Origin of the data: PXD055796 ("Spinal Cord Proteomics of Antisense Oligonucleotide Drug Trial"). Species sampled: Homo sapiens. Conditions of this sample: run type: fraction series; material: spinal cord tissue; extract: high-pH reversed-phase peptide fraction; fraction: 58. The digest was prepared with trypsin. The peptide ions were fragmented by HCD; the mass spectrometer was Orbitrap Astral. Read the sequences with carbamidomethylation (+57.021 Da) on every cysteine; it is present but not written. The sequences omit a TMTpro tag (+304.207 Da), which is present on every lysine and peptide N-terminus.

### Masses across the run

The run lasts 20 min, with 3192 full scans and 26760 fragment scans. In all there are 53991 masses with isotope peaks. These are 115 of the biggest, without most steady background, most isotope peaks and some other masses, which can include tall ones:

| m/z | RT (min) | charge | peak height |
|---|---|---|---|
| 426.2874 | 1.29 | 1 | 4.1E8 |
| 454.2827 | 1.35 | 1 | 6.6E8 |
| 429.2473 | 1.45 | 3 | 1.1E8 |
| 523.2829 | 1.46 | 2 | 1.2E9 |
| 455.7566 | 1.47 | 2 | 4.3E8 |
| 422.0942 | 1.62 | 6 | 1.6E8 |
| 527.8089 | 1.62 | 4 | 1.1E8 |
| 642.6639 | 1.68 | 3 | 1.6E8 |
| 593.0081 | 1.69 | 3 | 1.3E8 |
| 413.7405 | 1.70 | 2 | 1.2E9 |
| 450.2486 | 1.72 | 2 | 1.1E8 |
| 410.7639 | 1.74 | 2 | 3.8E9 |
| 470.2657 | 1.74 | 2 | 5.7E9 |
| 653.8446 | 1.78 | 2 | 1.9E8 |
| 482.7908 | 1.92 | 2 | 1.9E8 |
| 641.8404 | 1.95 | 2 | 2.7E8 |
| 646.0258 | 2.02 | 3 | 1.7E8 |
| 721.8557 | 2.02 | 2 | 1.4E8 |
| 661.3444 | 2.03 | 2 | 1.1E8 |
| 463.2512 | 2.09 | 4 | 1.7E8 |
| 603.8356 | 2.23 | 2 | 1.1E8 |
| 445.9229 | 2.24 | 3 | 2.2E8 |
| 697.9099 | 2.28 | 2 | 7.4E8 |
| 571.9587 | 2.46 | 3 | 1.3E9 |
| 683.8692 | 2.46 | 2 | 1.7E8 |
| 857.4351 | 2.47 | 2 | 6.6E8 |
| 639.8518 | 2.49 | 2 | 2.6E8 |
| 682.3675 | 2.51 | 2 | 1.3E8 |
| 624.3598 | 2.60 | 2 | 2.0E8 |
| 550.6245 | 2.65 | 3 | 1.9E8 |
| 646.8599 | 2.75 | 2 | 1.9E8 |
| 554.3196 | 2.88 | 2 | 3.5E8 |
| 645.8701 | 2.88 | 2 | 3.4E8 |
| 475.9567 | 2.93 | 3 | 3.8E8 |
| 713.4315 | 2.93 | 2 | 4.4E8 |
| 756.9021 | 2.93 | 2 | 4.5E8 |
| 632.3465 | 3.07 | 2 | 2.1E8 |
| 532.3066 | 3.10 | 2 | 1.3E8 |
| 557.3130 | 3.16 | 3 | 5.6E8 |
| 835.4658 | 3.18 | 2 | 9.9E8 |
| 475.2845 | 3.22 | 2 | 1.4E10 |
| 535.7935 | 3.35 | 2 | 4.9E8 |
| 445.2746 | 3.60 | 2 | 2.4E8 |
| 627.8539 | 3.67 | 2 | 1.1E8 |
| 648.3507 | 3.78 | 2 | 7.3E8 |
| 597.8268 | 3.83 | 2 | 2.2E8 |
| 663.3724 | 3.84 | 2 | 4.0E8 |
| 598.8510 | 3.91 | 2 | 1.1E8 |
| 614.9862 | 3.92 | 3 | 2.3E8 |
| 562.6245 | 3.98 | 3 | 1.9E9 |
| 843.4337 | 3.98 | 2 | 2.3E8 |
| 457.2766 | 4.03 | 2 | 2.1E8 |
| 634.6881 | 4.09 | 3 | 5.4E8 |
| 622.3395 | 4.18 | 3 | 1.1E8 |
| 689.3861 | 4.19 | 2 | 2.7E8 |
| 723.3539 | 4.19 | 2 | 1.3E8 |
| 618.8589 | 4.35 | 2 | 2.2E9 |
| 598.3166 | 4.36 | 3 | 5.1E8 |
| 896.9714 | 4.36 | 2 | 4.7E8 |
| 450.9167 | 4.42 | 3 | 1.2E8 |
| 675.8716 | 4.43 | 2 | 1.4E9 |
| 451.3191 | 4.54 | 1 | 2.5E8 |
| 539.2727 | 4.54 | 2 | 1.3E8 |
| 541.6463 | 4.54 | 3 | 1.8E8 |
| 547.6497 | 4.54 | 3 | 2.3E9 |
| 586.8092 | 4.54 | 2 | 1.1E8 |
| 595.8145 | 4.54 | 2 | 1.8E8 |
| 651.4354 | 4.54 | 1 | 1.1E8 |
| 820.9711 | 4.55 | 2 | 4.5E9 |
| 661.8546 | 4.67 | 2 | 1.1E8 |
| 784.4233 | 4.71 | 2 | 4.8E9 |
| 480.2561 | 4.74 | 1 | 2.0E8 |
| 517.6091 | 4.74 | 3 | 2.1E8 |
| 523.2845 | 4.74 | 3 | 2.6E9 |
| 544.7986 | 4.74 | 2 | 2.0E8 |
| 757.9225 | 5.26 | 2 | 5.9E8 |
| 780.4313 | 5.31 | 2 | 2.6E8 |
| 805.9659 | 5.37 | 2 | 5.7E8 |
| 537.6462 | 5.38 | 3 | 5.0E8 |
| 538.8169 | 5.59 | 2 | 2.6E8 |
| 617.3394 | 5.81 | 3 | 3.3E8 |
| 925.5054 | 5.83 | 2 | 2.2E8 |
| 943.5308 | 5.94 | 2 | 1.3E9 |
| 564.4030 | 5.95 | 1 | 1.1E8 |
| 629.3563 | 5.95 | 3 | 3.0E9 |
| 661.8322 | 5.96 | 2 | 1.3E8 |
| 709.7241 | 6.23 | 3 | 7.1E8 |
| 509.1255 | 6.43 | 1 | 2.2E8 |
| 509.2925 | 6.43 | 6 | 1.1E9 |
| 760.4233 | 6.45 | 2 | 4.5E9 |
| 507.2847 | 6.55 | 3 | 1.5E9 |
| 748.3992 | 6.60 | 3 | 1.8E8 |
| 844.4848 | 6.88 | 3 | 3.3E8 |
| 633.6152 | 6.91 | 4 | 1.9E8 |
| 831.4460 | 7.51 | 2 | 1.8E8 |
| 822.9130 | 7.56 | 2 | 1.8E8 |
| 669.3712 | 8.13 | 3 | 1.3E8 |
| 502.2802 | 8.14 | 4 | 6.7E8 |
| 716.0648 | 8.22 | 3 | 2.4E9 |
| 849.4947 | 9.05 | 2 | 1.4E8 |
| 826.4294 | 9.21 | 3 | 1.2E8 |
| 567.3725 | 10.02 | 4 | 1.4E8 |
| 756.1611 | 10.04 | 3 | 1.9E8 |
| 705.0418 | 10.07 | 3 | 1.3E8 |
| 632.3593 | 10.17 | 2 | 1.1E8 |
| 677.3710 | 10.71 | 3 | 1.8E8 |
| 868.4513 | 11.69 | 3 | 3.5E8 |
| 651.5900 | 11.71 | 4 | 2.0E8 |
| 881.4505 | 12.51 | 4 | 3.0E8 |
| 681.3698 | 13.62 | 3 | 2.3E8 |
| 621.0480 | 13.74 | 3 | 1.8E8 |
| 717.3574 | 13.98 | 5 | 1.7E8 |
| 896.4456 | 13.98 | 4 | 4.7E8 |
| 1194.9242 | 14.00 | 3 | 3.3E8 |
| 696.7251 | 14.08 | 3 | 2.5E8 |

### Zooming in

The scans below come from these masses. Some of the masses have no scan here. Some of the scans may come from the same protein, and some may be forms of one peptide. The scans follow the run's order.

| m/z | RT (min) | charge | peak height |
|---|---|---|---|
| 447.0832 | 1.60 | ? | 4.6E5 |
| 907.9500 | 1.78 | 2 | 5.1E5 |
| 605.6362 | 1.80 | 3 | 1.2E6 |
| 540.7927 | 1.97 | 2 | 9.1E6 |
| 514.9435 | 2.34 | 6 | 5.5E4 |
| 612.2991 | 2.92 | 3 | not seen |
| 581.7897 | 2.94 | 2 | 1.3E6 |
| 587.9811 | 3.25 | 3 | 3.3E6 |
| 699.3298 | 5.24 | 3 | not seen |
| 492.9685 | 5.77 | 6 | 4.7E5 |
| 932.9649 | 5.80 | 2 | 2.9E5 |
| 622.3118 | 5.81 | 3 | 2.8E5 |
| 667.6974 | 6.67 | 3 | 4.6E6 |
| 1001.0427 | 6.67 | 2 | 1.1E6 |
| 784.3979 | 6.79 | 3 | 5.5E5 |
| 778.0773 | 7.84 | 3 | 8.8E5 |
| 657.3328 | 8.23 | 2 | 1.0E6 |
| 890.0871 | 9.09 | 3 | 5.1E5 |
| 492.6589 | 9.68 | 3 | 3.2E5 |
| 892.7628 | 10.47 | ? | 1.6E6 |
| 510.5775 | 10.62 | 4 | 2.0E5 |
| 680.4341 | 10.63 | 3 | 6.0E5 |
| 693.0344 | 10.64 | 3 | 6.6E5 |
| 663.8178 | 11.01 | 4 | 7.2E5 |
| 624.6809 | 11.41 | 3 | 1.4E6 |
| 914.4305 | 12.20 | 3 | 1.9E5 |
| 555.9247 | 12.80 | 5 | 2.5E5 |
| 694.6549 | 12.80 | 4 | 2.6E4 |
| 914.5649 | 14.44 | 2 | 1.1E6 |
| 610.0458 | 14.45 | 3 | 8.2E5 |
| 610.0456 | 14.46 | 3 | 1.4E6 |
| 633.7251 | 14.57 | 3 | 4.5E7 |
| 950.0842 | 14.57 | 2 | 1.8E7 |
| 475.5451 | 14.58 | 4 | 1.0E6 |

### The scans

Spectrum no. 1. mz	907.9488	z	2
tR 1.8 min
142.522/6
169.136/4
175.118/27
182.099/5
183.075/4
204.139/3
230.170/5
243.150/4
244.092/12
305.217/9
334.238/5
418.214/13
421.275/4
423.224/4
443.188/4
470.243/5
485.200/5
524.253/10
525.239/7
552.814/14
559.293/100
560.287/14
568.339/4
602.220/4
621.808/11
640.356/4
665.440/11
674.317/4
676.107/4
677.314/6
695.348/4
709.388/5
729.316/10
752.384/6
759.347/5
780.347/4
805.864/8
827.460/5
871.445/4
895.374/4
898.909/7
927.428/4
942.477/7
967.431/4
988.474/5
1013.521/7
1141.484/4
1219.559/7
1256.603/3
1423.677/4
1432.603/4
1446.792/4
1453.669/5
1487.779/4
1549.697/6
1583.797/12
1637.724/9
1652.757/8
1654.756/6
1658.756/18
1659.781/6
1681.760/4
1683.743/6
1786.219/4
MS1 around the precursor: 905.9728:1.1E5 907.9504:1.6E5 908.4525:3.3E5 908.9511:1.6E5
Annotation:
175.118 y1 +R
559.293 y5
674.317 y6 +D
1219.559 y12
1453.669 y14 +SF
871.445 b6
942.477 b7 +A
1013.521 b8 +A
1256.603 b10 +QD
470.243 y4-H2O
927.428 y9-NH3
752.384 b5-H2O
334.238 a1
421.275 a2
568.339 a3
443.188 int. QDAQ
Putative peptide: GSFSSTAAQDAQGQR - near certain, 99%

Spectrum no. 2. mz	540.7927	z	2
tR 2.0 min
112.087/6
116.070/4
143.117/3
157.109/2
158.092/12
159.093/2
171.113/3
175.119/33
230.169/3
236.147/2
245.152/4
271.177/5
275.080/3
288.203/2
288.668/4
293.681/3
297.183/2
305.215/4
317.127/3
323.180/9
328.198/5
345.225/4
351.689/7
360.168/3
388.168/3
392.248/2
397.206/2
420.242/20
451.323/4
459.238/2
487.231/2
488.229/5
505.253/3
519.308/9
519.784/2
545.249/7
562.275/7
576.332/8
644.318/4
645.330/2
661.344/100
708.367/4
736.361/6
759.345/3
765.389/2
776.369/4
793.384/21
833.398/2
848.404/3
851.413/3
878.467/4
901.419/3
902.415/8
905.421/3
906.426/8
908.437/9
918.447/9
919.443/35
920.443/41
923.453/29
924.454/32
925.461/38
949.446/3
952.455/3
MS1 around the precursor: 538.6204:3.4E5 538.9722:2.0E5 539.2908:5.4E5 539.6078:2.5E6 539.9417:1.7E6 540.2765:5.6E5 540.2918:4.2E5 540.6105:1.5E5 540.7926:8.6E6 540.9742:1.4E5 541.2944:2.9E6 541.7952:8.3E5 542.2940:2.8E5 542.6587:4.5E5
Annotation:
175.119 y1 +R
288.203 y2 +L
345.225 y3 +G
505.253 y4 +C
562.275 y5 +G
661.344 y6 +V
420.242 b1 +D
519.308 b2 +V
576.332 b3 +G
736.361 b4 +C
793.384 b5 +G
157.109 y1-H2O
158.092 y1-NH3
271.177 y2-NH3
328.198 y3-NH3
488.229 y4-NH3
545.249 y5-NH3
644.318 y6-NH3
392.248 a1
708.367 a4
765.389 a5
143.117 int. GL-CO
171.113 int. GL
275.080 int. GCG
317.127 int. VGC
112.087 Imm-R-NH3
305.215 cleaved tag
Putative peptide: DVGCGLR - near certain, 99%

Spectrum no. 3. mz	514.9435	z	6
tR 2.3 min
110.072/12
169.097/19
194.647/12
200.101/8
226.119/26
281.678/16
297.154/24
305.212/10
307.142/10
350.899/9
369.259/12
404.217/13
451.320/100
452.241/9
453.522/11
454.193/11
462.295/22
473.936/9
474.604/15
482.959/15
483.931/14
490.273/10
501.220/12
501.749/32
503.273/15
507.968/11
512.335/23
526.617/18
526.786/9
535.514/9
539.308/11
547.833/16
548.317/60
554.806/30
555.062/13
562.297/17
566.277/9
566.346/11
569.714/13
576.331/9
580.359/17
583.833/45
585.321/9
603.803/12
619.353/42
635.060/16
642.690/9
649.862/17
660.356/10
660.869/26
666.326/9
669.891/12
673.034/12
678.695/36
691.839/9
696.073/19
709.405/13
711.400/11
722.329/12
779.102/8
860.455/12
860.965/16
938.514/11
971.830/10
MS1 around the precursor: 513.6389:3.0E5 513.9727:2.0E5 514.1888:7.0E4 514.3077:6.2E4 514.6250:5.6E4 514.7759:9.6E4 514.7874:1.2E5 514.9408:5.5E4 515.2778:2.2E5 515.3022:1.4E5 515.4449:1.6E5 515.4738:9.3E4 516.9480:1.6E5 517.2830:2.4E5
Annotation:
451.320 y1 +K
580.359 y2 +E
709.405 y3 +E
369.259 b1^2+ +K
462.295 b3^2+ +GE
548.317 b5^2+ +GD
583.833 b6^2+ +A
619.353 b7^2+ +A
669.891 b8^2+ +T
281.678 y2-H2O^2+
539.308 b5-H2O^2+
660.869 b8-H2O^2+
860.455 b12-H2O^2+
860.965 b12-NH3^2+
297.154 int. APQ
305.212 cleaved tag
Putative peptide: KGEGDAATEQAAPQAPASSEEK - very likely, 90%

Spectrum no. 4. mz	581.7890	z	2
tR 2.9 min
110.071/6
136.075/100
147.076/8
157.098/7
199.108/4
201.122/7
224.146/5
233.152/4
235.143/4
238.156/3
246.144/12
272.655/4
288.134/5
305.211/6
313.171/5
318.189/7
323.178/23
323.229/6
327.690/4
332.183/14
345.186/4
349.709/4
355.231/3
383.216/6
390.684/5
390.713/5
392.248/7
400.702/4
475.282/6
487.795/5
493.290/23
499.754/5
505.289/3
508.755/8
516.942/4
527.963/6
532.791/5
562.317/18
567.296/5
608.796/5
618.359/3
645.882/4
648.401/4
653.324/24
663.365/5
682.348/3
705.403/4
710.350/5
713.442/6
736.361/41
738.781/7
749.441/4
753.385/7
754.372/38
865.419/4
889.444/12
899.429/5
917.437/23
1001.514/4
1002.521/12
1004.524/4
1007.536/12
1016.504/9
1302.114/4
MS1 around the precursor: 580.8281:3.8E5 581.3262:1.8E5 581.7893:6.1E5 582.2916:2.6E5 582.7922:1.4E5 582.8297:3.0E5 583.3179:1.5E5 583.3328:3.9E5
Annotation:
147.076 y2 +GA
246.144 y3 +V
392.248 b1 +S
493.290 b2 +T
653.324 b3 +C
754.372 b4 +T
917.437 b5 +Y
1016.504 b6 +V
475.282 b2-H2O
736.361 b4-H2O
899.429 b5-H2O
889.444 a5
157.098 int. VG
136.075 Imm-Y
305.211 cleaved tag
Putative peptide: STCTYVGA - near certain, 99%

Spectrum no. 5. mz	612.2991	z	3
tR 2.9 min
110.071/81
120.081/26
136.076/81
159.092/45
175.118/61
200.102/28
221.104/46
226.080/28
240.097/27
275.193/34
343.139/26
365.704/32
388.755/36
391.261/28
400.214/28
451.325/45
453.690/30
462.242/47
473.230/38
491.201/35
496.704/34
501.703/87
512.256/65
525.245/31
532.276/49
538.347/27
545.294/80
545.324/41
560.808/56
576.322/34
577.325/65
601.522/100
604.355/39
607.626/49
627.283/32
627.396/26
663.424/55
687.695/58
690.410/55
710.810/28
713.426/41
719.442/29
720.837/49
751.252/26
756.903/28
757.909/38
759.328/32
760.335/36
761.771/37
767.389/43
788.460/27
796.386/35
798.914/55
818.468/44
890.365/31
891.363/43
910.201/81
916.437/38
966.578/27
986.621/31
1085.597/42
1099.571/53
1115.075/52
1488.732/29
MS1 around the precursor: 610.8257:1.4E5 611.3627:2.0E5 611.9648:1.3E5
Annotation:
175.118 y1 +R
512.256 y4 +HEA
627.283 y5 +D
577.325 b3 +SQG
690.410 b4 +L
818.468 b5 +Q
110.071 Imm-H
Putative peptide: SQGLQQMMDHEAR - likely, 75%

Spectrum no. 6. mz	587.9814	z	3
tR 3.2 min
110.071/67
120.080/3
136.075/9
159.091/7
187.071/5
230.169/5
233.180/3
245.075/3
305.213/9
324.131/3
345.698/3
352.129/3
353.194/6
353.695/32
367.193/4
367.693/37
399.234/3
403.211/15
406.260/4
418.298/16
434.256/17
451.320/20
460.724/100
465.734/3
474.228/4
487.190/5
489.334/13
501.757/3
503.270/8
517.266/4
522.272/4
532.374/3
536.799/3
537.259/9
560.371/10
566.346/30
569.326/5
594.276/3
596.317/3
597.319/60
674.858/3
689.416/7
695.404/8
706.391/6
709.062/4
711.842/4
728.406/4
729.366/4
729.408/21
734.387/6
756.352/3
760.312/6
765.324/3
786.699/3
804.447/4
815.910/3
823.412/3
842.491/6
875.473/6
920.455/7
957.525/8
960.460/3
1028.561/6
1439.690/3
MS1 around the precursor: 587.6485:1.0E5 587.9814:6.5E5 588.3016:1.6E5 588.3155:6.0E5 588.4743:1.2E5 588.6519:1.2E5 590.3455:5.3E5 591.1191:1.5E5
Annotation:
451.320 y1 +K
566.346 y2 +D
729.408 y3 +Y
842.491 y4 +I
957.525 y5 +D
1028.561 y6 +A
434.256 b1 +E
597.319 b2 +Y
734.387 b3 +H
367.693 b3^2+
403.211 b4^2+ +A
460.724 b5^2+ +D
517.266 b6^2+ +I
406.260 a1
569.326 a2
706.391 a3
187.071 int. AD
324.131 int. HAD
487.190 int. YHAD
110.071 Imm-H
136.075 Imm-Y
305.213 cleaved tag
Putative peptide: EYHADIYDK - near certain, 99%

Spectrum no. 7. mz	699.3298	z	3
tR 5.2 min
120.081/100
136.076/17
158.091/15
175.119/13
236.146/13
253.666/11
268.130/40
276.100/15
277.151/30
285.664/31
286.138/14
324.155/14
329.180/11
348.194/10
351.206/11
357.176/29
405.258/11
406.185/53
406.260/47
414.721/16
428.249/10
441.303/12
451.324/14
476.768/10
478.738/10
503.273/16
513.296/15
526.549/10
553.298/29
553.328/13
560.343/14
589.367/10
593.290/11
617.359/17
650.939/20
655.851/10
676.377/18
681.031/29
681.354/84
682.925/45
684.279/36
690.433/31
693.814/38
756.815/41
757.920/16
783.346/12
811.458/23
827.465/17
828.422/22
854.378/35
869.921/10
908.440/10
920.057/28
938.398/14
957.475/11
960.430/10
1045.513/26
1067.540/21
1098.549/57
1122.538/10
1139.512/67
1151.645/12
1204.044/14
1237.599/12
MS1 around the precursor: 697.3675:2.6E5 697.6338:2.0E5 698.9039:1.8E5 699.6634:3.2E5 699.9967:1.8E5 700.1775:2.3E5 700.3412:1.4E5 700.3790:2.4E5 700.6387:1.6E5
Annotation:
175.119 y1 +R
406.185 y3 +AC
684.279 y5 +YD
783.346 y6 +V
854.378 y7 +A
1139.512 y10 +PST
406.260 b1 +T
553.298 b2 +M[Oxidation]
681.354 b3 +Q
828.422 b4 +F
957.475 b5 +E
158.091 y1-NH3
938.398 y8-NH3
617.359 b3-CH4SO
268.130 int. PST-H2O
286.138 int. PST
357.176 int. PSTA
120.081 Imm-F
136.076 Imm-Y
Putative peptide: TM[Oxidation]QFEPSTAVYDACR - near certain, 99%

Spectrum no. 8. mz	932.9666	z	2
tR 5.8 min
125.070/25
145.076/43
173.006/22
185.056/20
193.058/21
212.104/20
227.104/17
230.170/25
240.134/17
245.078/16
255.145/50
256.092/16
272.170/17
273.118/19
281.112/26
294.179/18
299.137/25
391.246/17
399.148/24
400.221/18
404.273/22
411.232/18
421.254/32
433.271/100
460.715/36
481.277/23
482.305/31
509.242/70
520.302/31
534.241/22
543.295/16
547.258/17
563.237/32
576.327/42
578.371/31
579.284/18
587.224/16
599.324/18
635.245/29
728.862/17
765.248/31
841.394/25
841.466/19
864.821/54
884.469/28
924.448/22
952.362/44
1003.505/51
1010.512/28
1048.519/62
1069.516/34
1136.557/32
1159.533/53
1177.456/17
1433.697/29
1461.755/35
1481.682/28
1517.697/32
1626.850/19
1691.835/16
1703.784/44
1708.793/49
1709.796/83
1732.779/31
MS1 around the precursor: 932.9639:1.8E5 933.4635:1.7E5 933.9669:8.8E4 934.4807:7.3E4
Annotation:
272.170 y2 +PR
482.305 y4 +PL
884.469 y7 +ECI
433.271 b1 +Q
520.302 b2 +S
255.145 y2-NH3
578.371 y5-NH3
924.448 precursor-NH3^2+
Putative peptide: QSVSCDECIPLPR - near certain, 99%

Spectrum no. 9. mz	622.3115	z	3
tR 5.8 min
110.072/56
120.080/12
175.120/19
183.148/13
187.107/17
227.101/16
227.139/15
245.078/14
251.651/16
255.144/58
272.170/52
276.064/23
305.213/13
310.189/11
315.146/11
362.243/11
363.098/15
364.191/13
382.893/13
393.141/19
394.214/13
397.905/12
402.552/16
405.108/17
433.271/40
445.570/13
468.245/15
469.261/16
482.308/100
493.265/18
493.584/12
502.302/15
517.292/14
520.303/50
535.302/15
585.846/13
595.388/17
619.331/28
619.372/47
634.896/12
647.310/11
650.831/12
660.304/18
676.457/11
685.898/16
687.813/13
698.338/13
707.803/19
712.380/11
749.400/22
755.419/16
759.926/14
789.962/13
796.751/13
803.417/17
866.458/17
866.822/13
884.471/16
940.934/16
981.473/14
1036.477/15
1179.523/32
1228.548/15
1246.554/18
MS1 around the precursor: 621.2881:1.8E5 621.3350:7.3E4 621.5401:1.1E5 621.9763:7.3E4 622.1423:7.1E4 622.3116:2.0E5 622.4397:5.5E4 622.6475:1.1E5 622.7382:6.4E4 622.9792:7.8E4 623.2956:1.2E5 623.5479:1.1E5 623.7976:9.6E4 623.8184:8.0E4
Same neutral mass as scan 8, in a different charge state and at about the same time. Shared peaks include scan 8's b1, b2, y2, y4 and y7.
Annotation:
175.120 y1 +R
272.170 y2 +P
482.308 y4 +PL
595.388 y5 +I
755.419 y6 +C
884.471 y7 +E
1246.554 y10 +SCD
433.271 b1 +Q
520.303 b2 +S
619.372 b3 +V
981.473 b6 +SCD
255.144 y2-NH3
866.458 y7-H2O
1228.548 y10-H2O
502.302 b2-H2O
363.098 int. SCD
405.108 int. CDE
305.213 cleaved tag
Putative peptide: QSVSCDECIPLPR - near certain, 99%

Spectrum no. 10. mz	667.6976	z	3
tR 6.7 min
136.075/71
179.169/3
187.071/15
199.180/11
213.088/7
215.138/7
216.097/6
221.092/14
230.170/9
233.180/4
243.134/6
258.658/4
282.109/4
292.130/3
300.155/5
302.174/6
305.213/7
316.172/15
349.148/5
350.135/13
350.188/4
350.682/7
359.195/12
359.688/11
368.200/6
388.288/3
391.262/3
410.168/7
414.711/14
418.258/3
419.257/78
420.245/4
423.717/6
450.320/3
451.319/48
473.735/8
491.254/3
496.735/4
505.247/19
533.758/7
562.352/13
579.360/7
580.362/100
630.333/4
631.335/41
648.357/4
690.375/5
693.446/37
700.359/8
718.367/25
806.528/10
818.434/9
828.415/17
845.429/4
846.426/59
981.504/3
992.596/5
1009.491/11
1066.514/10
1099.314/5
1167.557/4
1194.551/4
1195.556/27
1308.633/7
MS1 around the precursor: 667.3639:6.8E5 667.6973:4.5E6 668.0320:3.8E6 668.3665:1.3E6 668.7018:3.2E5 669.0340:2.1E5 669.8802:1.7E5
Annotation:
451.319 y1 +K
580.362 y2 +E
693.446 y3 +I
806.528 y4 +L
992.596 y6 +GE
419.257 b1 +N
631.335 b3 +PD
718.367 b4 +S
846.426 b5 +Q
1009.491 b6 +Y
1066.514 b7 +G
1195.556 b8 +E
1308.633 b9 +L
562.352 y2-H2O
700.359 b4-H2O
828.415 b5-H2O
391.262 a1
690.375 a4
818.434 a5
1167.557 a8
187.071 int. GE
213.088 int. PD
215.138 int. EL-CO
216.097 int. SQ
221.092 int. YG
243.134 int. EL
292.130 int. QY
300.155 int. GEL
349.148 int. QYG
350.135 int. YGE
136.075 Imm-Y
305.213 cleaved tag
Putative peptide: NPDSQYGELIEK - near certain, 99%

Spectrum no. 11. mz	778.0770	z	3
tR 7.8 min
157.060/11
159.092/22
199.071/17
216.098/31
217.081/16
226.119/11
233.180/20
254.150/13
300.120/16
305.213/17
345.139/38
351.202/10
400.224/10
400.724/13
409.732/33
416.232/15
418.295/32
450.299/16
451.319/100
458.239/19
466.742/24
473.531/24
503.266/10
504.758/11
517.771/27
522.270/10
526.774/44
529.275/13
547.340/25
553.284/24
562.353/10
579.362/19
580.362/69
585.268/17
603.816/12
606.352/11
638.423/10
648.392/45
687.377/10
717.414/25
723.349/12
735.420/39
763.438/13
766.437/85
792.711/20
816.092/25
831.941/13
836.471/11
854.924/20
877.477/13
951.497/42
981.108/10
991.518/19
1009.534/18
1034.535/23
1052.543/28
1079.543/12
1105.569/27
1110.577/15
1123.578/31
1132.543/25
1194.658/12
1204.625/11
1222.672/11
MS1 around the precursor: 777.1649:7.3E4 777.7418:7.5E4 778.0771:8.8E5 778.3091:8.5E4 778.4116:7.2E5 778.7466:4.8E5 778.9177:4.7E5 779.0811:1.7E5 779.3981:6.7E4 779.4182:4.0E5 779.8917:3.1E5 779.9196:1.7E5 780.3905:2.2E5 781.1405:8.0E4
Annotation:
451.319 y1 +K
580.362 y2 +E
766.437 y3 +W
1009.534 y5 +NE
1110.577 y6 +T
418.295 b1 +L
547.340 b2 +E
648.392 b3 +T
735.420 b4 +S
836.471 b5 +T
951.497 b6 +D
1052.543 b7 +T
1123.578 b8 +A
562.353 y2-H2O
877.477 y4-H2O
991.518 y5-H2O
717.414 b4-H2O
1034.535 b7-H2O
1105.569 b8-H2O
1204.625 b9-H2O
199.071 int. TD-H2O
216.098 int. TN
217.081 int. TD
345.139 int. TNE
159.092 Imm-W
305.213 cleaved tag
Putative peptide: LETSTDTAVTNEWEK - near certain, 99%

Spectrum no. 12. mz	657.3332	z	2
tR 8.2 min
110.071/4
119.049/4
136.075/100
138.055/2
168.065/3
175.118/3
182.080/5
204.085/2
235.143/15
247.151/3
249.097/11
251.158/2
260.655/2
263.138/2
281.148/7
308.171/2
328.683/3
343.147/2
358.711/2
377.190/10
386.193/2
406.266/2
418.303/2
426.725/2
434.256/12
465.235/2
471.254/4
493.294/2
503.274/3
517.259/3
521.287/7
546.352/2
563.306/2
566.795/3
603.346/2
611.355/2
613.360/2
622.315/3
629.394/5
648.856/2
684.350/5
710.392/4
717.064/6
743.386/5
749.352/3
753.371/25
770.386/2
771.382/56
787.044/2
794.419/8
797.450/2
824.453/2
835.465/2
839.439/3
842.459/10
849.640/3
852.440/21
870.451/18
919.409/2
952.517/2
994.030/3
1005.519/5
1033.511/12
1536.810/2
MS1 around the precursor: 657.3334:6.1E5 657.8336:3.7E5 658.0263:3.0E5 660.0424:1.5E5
Annotation:
182.080 y1 +Y
281.148 y2 +V
434.256 b1 +E
521.287 b2 +S
684.350 b3 +Y
771.382 b4 +S
870.451 b5 +V
1033.511 b6 +Y
263.138 y2-H2O
503.274 b2-H2O
753.371 b4-H2O
852.440 b5-H2O
493.294 a2
743.386 a4
842.459 a5
1005.519 a6
136.075 Imm-Y
Putative peptide: ESYSVYVY - near certain, 99%

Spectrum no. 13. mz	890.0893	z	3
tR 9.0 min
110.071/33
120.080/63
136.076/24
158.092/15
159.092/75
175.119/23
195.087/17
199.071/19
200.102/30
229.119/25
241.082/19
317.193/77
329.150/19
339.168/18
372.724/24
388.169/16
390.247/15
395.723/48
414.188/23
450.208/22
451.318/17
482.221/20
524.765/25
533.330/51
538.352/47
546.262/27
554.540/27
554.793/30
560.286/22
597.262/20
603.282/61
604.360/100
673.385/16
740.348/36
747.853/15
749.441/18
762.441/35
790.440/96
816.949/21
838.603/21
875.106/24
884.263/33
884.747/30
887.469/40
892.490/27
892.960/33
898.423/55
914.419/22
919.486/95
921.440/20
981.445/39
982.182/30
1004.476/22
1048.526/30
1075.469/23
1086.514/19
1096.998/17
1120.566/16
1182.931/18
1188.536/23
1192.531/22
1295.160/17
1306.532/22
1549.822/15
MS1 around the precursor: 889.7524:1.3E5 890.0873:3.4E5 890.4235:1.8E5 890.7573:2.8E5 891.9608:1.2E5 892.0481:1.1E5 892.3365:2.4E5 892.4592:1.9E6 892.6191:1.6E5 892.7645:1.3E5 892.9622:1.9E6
Annotation:
175.119 y1 +R
317.193 y3 +AA
546.262 y5 +ND
603.282 y6 +G
740.348 y7 +H
414.188 y8^2+ +S
898.423 y9 +A
1192.531 y11 +FM[Oxidation]
533.330 b2 +LD
604.360 b3 +A
790.440 b4 +W
919.486 b5 +E
1048.526 b6 +E
158.092 y1-NH3
981.445 y10-CH4SO
762.441 a4
195.087 int. HG
200.102 int. AQ
229.119 int. VE
110.071 Imm-H
120.080 Imm-F
159.092 Imm-W
Putative peptide: LDAWEEAQVEFM[Oxidation]ASHGNDAAR with an M+1 precursor - near certain, 99%

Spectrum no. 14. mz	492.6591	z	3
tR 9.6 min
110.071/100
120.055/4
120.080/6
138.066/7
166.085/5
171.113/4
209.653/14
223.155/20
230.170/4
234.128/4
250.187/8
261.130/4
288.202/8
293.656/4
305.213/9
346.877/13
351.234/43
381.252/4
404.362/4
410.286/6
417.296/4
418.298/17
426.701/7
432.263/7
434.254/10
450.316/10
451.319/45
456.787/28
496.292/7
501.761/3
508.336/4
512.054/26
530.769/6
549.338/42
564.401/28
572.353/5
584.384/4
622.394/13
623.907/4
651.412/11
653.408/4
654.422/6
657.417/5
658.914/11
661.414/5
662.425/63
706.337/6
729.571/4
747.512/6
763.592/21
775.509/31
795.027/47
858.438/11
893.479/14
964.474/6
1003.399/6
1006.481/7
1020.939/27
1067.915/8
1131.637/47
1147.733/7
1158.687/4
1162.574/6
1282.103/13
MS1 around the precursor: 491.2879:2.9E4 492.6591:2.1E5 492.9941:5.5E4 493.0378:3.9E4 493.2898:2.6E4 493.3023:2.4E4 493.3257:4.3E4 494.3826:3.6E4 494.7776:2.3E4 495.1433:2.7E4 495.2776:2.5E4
Annotation:
451.319 y1 +K
564.401 y2 +I
351.234 y3^2+ +H
418.298 b1 +L
549.338 b2 +M
662.425 b3 +L
775.509 b4 +L
456.787 b5^2+ +H
747.512 a4
110.071 Imm-H
305.213 cleaved tag
Putative peptide: LMLLHIK - near certain, 99%

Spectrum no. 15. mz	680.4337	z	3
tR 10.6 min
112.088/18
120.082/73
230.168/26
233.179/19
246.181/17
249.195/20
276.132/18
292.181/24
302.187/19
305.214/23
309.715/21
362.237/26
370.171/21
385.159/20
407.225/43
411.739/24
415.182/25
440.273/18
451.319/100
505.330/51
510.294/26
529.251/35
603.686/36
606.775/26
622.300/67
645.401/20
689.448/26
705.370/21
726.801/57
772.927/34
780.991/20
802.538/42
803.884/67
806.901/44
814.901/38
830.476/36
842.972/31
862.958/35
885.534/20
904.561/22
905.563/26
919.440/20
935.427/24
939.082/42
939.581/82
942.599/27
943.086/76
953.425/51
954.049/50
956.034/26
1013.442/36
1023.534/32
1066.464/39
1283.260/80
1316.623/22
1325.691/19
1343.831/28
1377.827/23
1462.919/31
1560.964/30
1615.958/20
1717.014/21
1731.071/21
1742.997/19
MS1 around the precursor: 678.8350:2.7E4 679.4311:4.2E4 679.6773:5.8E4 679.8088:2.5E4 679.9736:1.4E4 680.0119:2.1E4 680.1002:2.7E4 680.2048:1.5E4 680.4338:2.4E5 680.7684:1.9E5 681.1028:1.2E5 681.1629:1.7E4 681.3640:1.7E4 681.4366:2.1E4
Annotation:
451.319 y1 +K
505.330 b2 +TV
689.448 b4 +LA
802.538 b5 +I
645.401 b9^2+
112.088 Imm-R-NH3
120.082 Imm-F
305.214 cleaved tag
Putative peptide: TVLAISRPFISVK - very likely, 90%

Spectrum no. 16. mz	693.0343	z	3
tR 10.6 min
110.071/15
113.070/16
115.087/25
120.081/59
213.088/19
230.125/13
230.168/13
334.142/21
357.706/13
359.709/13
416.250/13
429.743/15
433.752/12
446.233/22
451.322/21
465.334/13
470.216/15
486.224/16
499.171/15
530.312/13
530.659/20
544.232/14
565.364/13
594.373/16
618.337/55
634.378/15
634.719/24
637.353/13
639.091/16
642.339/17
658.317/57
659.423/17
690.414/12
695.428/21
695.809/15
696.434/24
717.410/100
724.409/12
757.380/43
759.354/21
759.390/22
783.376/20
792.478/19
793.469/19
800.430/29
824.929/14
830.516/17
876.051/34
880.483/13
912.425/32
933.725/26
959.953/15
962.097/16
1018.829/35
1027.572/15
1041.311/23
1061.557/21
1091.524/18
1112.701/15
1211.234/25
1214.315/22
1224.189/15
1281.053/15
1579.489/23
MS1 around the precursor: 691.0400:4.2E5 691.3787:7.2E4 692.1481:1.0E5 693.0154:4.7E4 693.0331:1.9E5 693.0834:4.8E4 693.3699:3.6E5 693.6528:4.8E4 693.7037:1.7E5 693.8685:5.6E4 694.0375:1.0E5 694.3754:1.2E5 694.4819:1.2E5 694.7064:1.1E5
Annotation:
446.233 y4
658.317 y6 +PD
757.380 y7 +V
618.337 b3 +SPE
717.410 b4 +V
544.232 y5-NH3
120.081 Imm-F
Putative peptide: SPEVLRAFDVPDAEAR with an M+1 precursor - toss-up, 50%

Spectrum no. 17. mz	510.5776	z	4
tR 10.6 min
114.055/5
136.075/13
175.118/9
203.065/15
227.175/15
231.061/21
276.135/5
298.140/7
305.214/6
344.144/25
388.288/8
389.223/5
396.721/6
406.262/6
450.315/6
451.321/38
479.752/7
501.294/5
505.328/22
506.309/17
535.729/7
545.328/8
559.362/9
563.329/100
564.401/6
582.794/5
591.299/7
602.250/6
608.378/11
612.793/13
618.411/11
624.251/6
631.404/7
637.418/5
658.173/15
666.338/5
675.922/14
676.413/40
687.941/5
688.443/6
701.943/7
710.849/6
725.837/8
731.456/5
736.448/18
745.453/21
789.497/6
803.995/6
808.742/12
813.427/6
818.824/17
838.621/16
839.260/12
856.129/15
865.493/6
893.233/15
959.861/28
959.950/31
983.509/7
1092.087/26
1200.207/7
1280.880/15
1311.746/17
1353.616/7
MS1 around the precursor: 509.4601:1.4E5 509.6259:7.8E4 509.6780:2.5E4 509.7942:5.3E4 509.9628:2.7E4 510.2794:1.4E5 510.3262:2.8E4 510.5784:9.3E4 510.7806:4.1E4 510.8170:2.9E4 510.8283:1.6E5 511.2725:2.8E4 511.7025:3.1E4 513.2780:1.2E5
Annotation:
451.321 y1 +K
637.418 y3 +SV
675.922 y9^2+
406.262 b1 +T
505.328 b2 +V
618.411 b3 +L
701.943 b10^2+
745.453 b11^2+ +S
736.448 b11-H2O^2+
305.214 cleaved tag
Putative peptide: TVLAISRPFISVK - near certain, 99%

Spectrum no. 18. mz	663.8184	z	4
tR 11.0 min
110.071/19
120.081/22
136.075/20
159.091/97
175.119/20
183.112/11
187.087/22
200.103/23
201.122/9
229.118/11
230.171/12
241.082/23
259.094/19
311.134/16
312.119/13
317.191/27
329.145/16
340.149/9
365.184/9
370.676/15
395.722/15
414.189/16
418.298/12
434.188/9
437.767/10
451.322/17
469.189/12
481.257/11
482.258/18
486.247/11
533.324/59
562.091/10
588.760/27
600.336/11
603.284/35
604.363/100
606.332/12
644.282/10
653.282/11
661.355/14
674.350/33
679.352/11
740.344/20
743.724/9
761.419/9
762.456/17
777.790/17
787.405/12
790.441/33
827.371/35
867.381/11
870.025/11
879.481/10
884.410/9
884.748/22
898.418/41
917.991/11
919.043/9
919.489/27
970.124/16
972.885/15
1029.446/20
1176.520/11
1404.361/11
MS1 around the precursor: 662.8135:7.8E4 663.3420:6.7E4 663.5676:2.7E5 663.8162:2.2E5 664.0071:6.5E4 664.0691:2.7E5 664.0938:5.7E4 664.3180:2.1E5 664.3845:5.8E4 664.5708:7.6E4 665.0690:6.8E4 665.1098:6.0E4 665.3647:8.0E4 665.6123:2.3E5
Annotation:
175.119 y1 +R
317.191 y3 +AA
603.284 y6 +GND
740.344 y7 +H
370.676 y7^2+
827.371 y8 +S
414.189 y8^2+
898.418 y9 +A
1029.446 y10 +M
1176.520 y11 +F
588.760 y11^2+
653.282 y12^2+ +E
418.298 b1 +L
533.324 b2 +D
604.363 b3 +A
790.441 b4 +W
919.489 b5 +E
644.282 y12-H2O^2+
200.103 int. AQ
201.122 int. VE-CO
229.118 int. VE
241.082 int. EE-H2O
259.094 int. EE
311.134 int. EAQ-H2O
329.145 int. EAQ
110.071 Imm-H
120.081 Imm-F
159.091 Imm-W
Putative peptide: LDAWEEAQVEFMASHGNDAAR with an M+1 precursor - near certain, 99%

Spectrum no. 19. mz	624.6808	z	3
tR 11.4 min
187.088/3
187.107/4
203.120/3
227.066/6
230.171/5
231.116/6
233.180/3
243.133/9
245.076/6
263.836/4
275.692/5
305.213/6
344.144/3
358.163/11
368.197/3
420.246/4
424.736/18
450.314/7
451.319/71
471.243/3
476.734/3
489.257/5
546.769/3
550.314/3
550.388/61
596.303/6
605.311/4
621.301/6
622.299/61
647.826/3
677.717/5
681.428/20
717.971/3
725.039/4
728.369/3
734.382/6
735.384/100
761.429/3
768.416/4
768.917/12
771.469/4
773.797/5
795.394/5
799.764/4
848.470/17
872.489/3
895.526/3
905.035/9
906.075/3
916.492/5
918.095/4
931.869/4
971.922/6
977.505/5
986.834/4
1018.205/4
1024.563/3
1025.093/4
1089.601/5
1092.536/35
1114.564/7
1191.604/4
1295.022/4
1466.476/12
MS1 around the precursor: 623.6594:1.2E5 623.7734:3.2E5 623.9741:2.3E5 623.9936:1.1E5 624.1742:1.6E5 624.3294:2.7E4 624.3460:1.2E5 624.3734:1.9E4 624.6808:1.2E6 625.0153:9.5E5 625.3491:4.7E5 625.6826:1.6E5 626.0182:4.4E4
Annotation:
451.319 y1 +K
550.388 y2 +V
681.428 y3 +M
895.526 y5 +DV
1024.563 y6 +E
622.299 b3 +DSD
735.384 b4 +I
848.470 b5 +I
977.505 b6 +E
1092.536 b7 +D
1191.604 b8 +V
489.257 b2-H2O
203.120 int. VM-CO
227.066 int. ED-H2O
231.116 int. VM
243.133 int. IE
245.076 int. ED
344.144 int. EDV
358.163 int. IED
471.243 int. DIIE
305.213 cleaved tag
Putative peptide: DSDIIEDVMVK - near certain, 99%

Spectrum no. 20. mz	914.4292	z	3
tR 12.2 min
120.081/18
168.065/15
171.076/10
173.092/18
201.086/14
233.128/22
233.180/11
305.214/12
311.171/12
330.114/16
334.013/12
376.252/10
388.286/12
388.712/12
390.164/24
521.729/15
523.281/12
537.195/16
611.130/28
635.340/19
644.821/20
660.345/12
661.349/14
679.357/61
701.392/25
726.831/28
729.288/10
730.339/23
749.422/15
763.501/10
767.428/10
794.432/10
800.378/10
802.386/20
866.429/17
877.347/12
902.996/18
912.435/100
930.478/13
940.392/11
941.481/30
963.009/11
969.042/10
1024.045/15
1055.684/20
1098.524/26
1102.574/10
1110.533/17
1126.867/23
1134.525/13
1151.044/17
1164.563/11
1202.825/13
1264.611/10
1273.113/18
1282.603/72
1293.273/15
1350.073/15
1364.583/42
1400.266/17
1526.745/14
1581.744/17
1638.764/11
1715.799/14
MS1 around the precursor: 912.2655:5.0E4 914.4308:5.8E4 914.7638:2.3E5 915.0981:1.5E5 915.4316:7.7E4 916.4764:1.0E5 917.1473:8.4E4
Annotation:
1098.524 y10
1282.603 y12 +PS
1526.745 y14 +ML
679.357 b4
1264.611 y12-H2O
661.349 b4-H2O
120.081 Imm-F
305.214 cleaved tag
Putative peptide: DTASPYEM[Oxidation]MLPSEAGFAEYVGR - toss-up, 40%; or DTASPYEMM[Oxidation]LPSEAGFAEYVGR - long shot, 15%
Too few site-determining ions to place the modification firmly.

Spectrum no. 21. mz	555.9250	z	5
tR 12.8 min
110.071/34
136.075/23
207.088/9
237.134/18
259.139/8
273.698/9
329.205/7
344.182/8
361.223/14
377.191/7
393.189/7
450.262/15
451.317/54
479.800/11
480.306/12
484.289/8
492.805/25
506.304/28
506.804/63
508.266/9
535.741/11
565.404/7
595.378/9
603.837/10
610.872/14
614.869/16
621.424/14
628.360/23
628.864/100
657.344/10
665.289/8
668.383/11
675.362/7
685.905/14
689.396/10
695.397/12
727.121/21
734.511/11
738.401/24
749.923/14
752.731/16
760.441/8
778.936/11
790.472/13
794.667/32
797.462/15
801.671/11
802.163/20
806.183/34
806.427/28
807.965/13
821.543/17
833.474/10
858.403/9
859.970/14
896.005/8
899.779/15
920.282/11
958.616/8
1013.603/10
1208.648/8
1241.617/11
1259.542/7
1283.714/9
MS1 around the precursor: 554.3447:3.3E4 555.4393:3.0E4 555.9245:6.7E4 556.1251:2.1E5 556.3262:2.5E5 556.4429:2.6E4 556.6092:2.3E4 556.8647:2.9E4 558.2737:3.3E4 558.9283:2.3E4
Annotation:
451.317 y1 +K
621.424 y3 +GL
734.511 y4 +L
821.543 y5 +S
479.800 y6^2+ +H
610.872 y8^2+ +YV
668.383 y9^2+ +D
760.441 y11^2+ +LA
450.262 b5^2+
506.804 b6^2+ +I
628.864 b8^2+ +PF
859.970 b12^2+
695.397 y10-NH3^2+
110.071 Imm-H
136.075 Imm-Y
480.306 y6^2+ isotope
Putative peptide: RFPHGIPFLADYVHSLGLK - near certain, 99%

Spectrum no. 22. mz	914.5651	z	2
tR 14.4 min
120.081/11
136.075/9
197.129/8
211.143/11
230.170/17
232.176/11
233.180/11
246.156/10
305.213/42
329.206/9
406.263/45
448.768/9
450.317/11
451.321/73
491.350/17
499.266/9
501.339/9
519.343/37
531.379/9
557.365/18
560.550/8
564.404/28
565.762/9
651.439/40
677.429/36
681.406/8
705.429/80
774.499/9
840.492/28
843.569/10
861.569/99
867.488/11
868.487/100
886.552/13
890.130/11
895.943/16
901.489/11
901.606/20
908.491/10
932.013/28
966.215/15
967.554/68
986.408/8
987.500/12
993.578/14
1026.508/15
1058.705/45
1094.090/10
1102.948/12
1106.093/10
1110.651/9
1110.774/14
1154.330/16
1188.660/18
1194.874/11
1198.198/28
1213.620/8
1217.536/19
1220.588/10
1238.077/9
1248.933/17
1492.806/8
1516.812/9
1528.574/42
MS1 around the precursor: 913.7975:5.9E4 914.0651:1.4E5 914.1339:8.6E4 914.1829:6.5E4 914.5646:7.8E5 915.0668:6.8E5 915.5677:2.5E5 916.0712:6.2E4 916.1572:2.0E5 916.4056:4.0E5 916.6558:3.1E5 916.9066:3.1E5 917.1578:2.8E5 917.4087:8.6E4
Annotation:
451.321 y1 +K
564.404 y2 +L
651.439 y3 +S
861.569 y5 +PL
406.263 b1 +T
519.343 b2 +L
705.429 b3 +W
868.487 b4 +Y
967.554 b5 +V
843.569 y5-H2O
501.339 b2-H2O
491.350 a2
677.429 a3
840.492 a4
197.129 int. VP
211.143 int. PL
136.075 Imm-Y
305.213 cleaved tag
Putative peptide: TLWYVPLSLK - near certain, 99%

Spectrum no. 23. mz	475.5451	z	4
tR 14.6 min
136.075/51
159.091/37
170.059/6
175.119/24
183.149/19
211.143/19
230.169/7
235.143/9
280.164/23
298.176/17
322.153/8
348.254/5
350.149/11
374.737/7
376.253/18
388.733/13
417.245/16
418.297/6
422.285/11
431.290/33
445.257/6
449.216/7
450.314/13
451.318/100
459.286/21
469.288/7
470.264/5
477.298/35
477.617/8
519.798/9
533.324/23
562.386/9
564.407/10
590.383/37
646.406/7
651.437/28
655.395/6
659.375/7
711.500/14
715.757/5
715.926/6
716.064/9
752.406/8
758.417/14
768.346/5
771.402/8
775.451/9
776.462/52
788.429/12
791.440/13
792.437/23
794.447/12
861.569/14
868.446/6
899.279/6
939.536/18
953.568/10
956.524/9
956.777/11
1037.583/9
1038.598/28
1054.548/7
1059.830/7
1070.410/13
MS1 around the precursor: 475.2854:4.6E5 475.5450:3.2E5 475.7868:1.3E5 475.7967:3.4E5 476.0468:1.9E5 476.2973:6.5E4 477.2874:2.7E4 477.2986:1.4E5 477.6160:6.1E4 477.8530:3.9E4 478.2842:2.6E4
Against scan 22, the neutral mass is about 71.04 Da heavier. Shared peaks include that scan's y1, y2, y3 and y5. Moved by the same mass: scan 22's b1 to 477.298 (b2 here), b2 to 590.383 (b3 here), b3 to 776.462 (b4 here), b4 to 939.536 (b5 here), b5 to 1038.598 (b6 here).
Annotation:
451.318 y1 +K
564.407 y2 +L
651.437 y3 +S
861.569 y5 +PL
431.290 y5^2+
655.395 y8^2+ +WYV
376.253 b1 +A
477.298 b2 +T
590.383 b3 +L
776.462 b4 +W
939.536 b5 +Y
1038.598 b6 +V
422.285 y5-H2O^2+
459.286 b2-H2O
348.254 a1
562.386 a3
183.149 int. PL-CO
211.143 int. PL
280.164 int. PLS-H2O
298.176 int. PLS
322.153 int. WY-CO
350.149 int. WY
449.216 int. WYV
136.075 Imm-Y
159.091 Imm-W
Putative peptide: ATLWYVPLSLK - near certain, 99%

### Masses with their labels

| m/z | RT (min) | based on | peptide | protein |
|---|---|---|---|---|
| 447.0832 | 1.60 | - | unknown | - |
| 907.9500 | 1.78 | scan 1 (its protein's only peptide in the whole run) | GSFSSTAAQDAQGQR | GPR180 (rests on one peptide) |
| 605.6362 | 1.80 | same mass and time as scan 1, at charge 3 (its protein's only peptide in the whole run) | GSFSSTAAQDAQGQR | GPR180 (rests on one peptide) |
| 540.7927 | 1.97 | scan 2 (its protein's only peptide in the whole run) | DVGCGLR | HERC4 (rests on one peptide) |
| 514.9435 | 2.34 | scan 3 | KGEGDAATEQAAPQAPASSEEK | GAP43 |
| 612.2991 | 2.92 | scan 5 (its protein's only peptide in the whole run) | SQGLQQMMDHEAR (uncertain) | SPG7, if the peptide is right (rests on one peptide) |
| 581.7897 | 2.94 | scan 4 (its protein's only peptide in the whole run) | STCTYVGA | GMPR2 (or a close relative) (rests on one peptide) |
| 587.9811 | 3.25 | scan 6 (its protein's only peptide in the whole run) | EYHADIYDK | PHPT1 (rests on one peptide) |
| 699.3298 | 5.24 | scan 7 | TM[Oxidation]QFEPSTAVYDACR | TLN2 |
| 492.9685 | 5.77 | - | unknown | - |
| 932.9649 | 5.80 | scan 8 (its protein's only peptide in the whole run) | QSVSCDECIPLPR | PTPA (rests on one peptide) |
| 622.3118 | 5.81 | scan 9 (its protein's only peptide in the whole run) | QSVSCDECIPLPR | PTPA (rests on one peptide) |
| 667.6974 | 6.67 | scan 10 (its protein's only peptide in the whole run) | NPDSQYGELIEK | CMPK1 (rests on one peptide) |
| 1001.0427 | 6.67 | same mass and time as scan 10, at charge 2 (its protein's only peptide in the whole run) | NPDSQYGELIEK | CMPK1 (rests on one peptide) |
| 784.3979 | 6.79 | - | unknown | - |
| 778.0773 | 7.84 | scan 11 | LETSTDTAVTNEWEK | EPB41L3 |
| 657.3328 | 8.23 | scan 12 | ESYSVYVY | H2BC5 (or a close relative) |
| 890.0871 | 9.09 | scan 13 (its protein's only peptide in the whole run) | LDAWEEAQVEFM[Oxidation]ASHGNDAAR with an M+1 precursor | ADAP1 (rests on one peptide) |
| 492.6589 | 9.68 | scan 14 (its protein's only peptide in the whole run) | LMLLHIK | AGPAT1 (rests on one peptide) |
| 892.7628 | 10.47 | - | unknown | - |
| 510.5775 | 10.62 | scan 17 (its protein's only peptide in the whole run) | TVLAISRPFISVK | ATCAY (rests on one peptide) |
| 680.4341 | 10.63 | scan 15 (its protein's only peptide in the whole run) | TVLAISRPFISVK | ATCAY (rests on one peptide) |
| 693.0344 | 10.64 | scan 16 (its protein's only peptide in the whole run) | SPEVLRAFDVPDAEAR with an M+1 precursor (uncertain) | CLCC1, if the peptide is right (rests on one peptide) |
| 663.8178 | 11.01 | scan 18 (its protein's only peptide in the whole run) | LDAWEEAQVEFMASHGNDAAR with an M+1 precursor | ADAP1 (rests on one peptide) |
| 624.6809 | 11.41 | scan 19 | DSDIIEDVMVK | ENDOD1 |
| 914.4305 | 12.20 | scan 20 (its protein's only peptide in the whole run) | DTASPYEM[Oxidation]MLPSEAGFAEYVGR (only a guess) | TST, if the peptide is right (rests on one peptide) |
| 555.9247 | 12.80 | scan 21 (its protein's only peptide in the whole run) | RFPHGIPFLADYVHSLGLK | NAGA (rests on one peptide) |
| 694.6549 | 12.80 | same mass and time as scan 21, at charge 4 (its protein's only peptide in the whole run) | RFPHGIPFLADYVHSLGLK | NAGA (rests on one peptide) |
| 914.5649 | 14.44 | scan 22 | TLWYVPLSLK | ACOT7 |
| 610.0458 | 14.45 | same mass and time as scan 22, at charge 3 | TLWYVPLSLK | ACOT7 |
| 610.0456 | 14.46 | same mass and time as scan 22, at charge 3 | TLWYVPLSLK | ACOT7 |
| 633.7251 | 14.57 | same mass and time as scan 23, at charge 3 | ATLWYVPLSLK | ACOT7 |
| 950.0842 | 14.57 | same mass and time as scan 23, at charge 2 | ATLWYVPLSLK | ACOT7 |
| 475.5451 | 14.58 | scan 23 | ATLWYVPLSLK | ACOT7 |

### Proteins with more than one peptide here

- Scans 22 and 23: 2 peptides of Cytosolic acyl coenzyme A thioester hydrolase (ACOT7, O00154). These scans cover residues 158-168 of its 380 residues.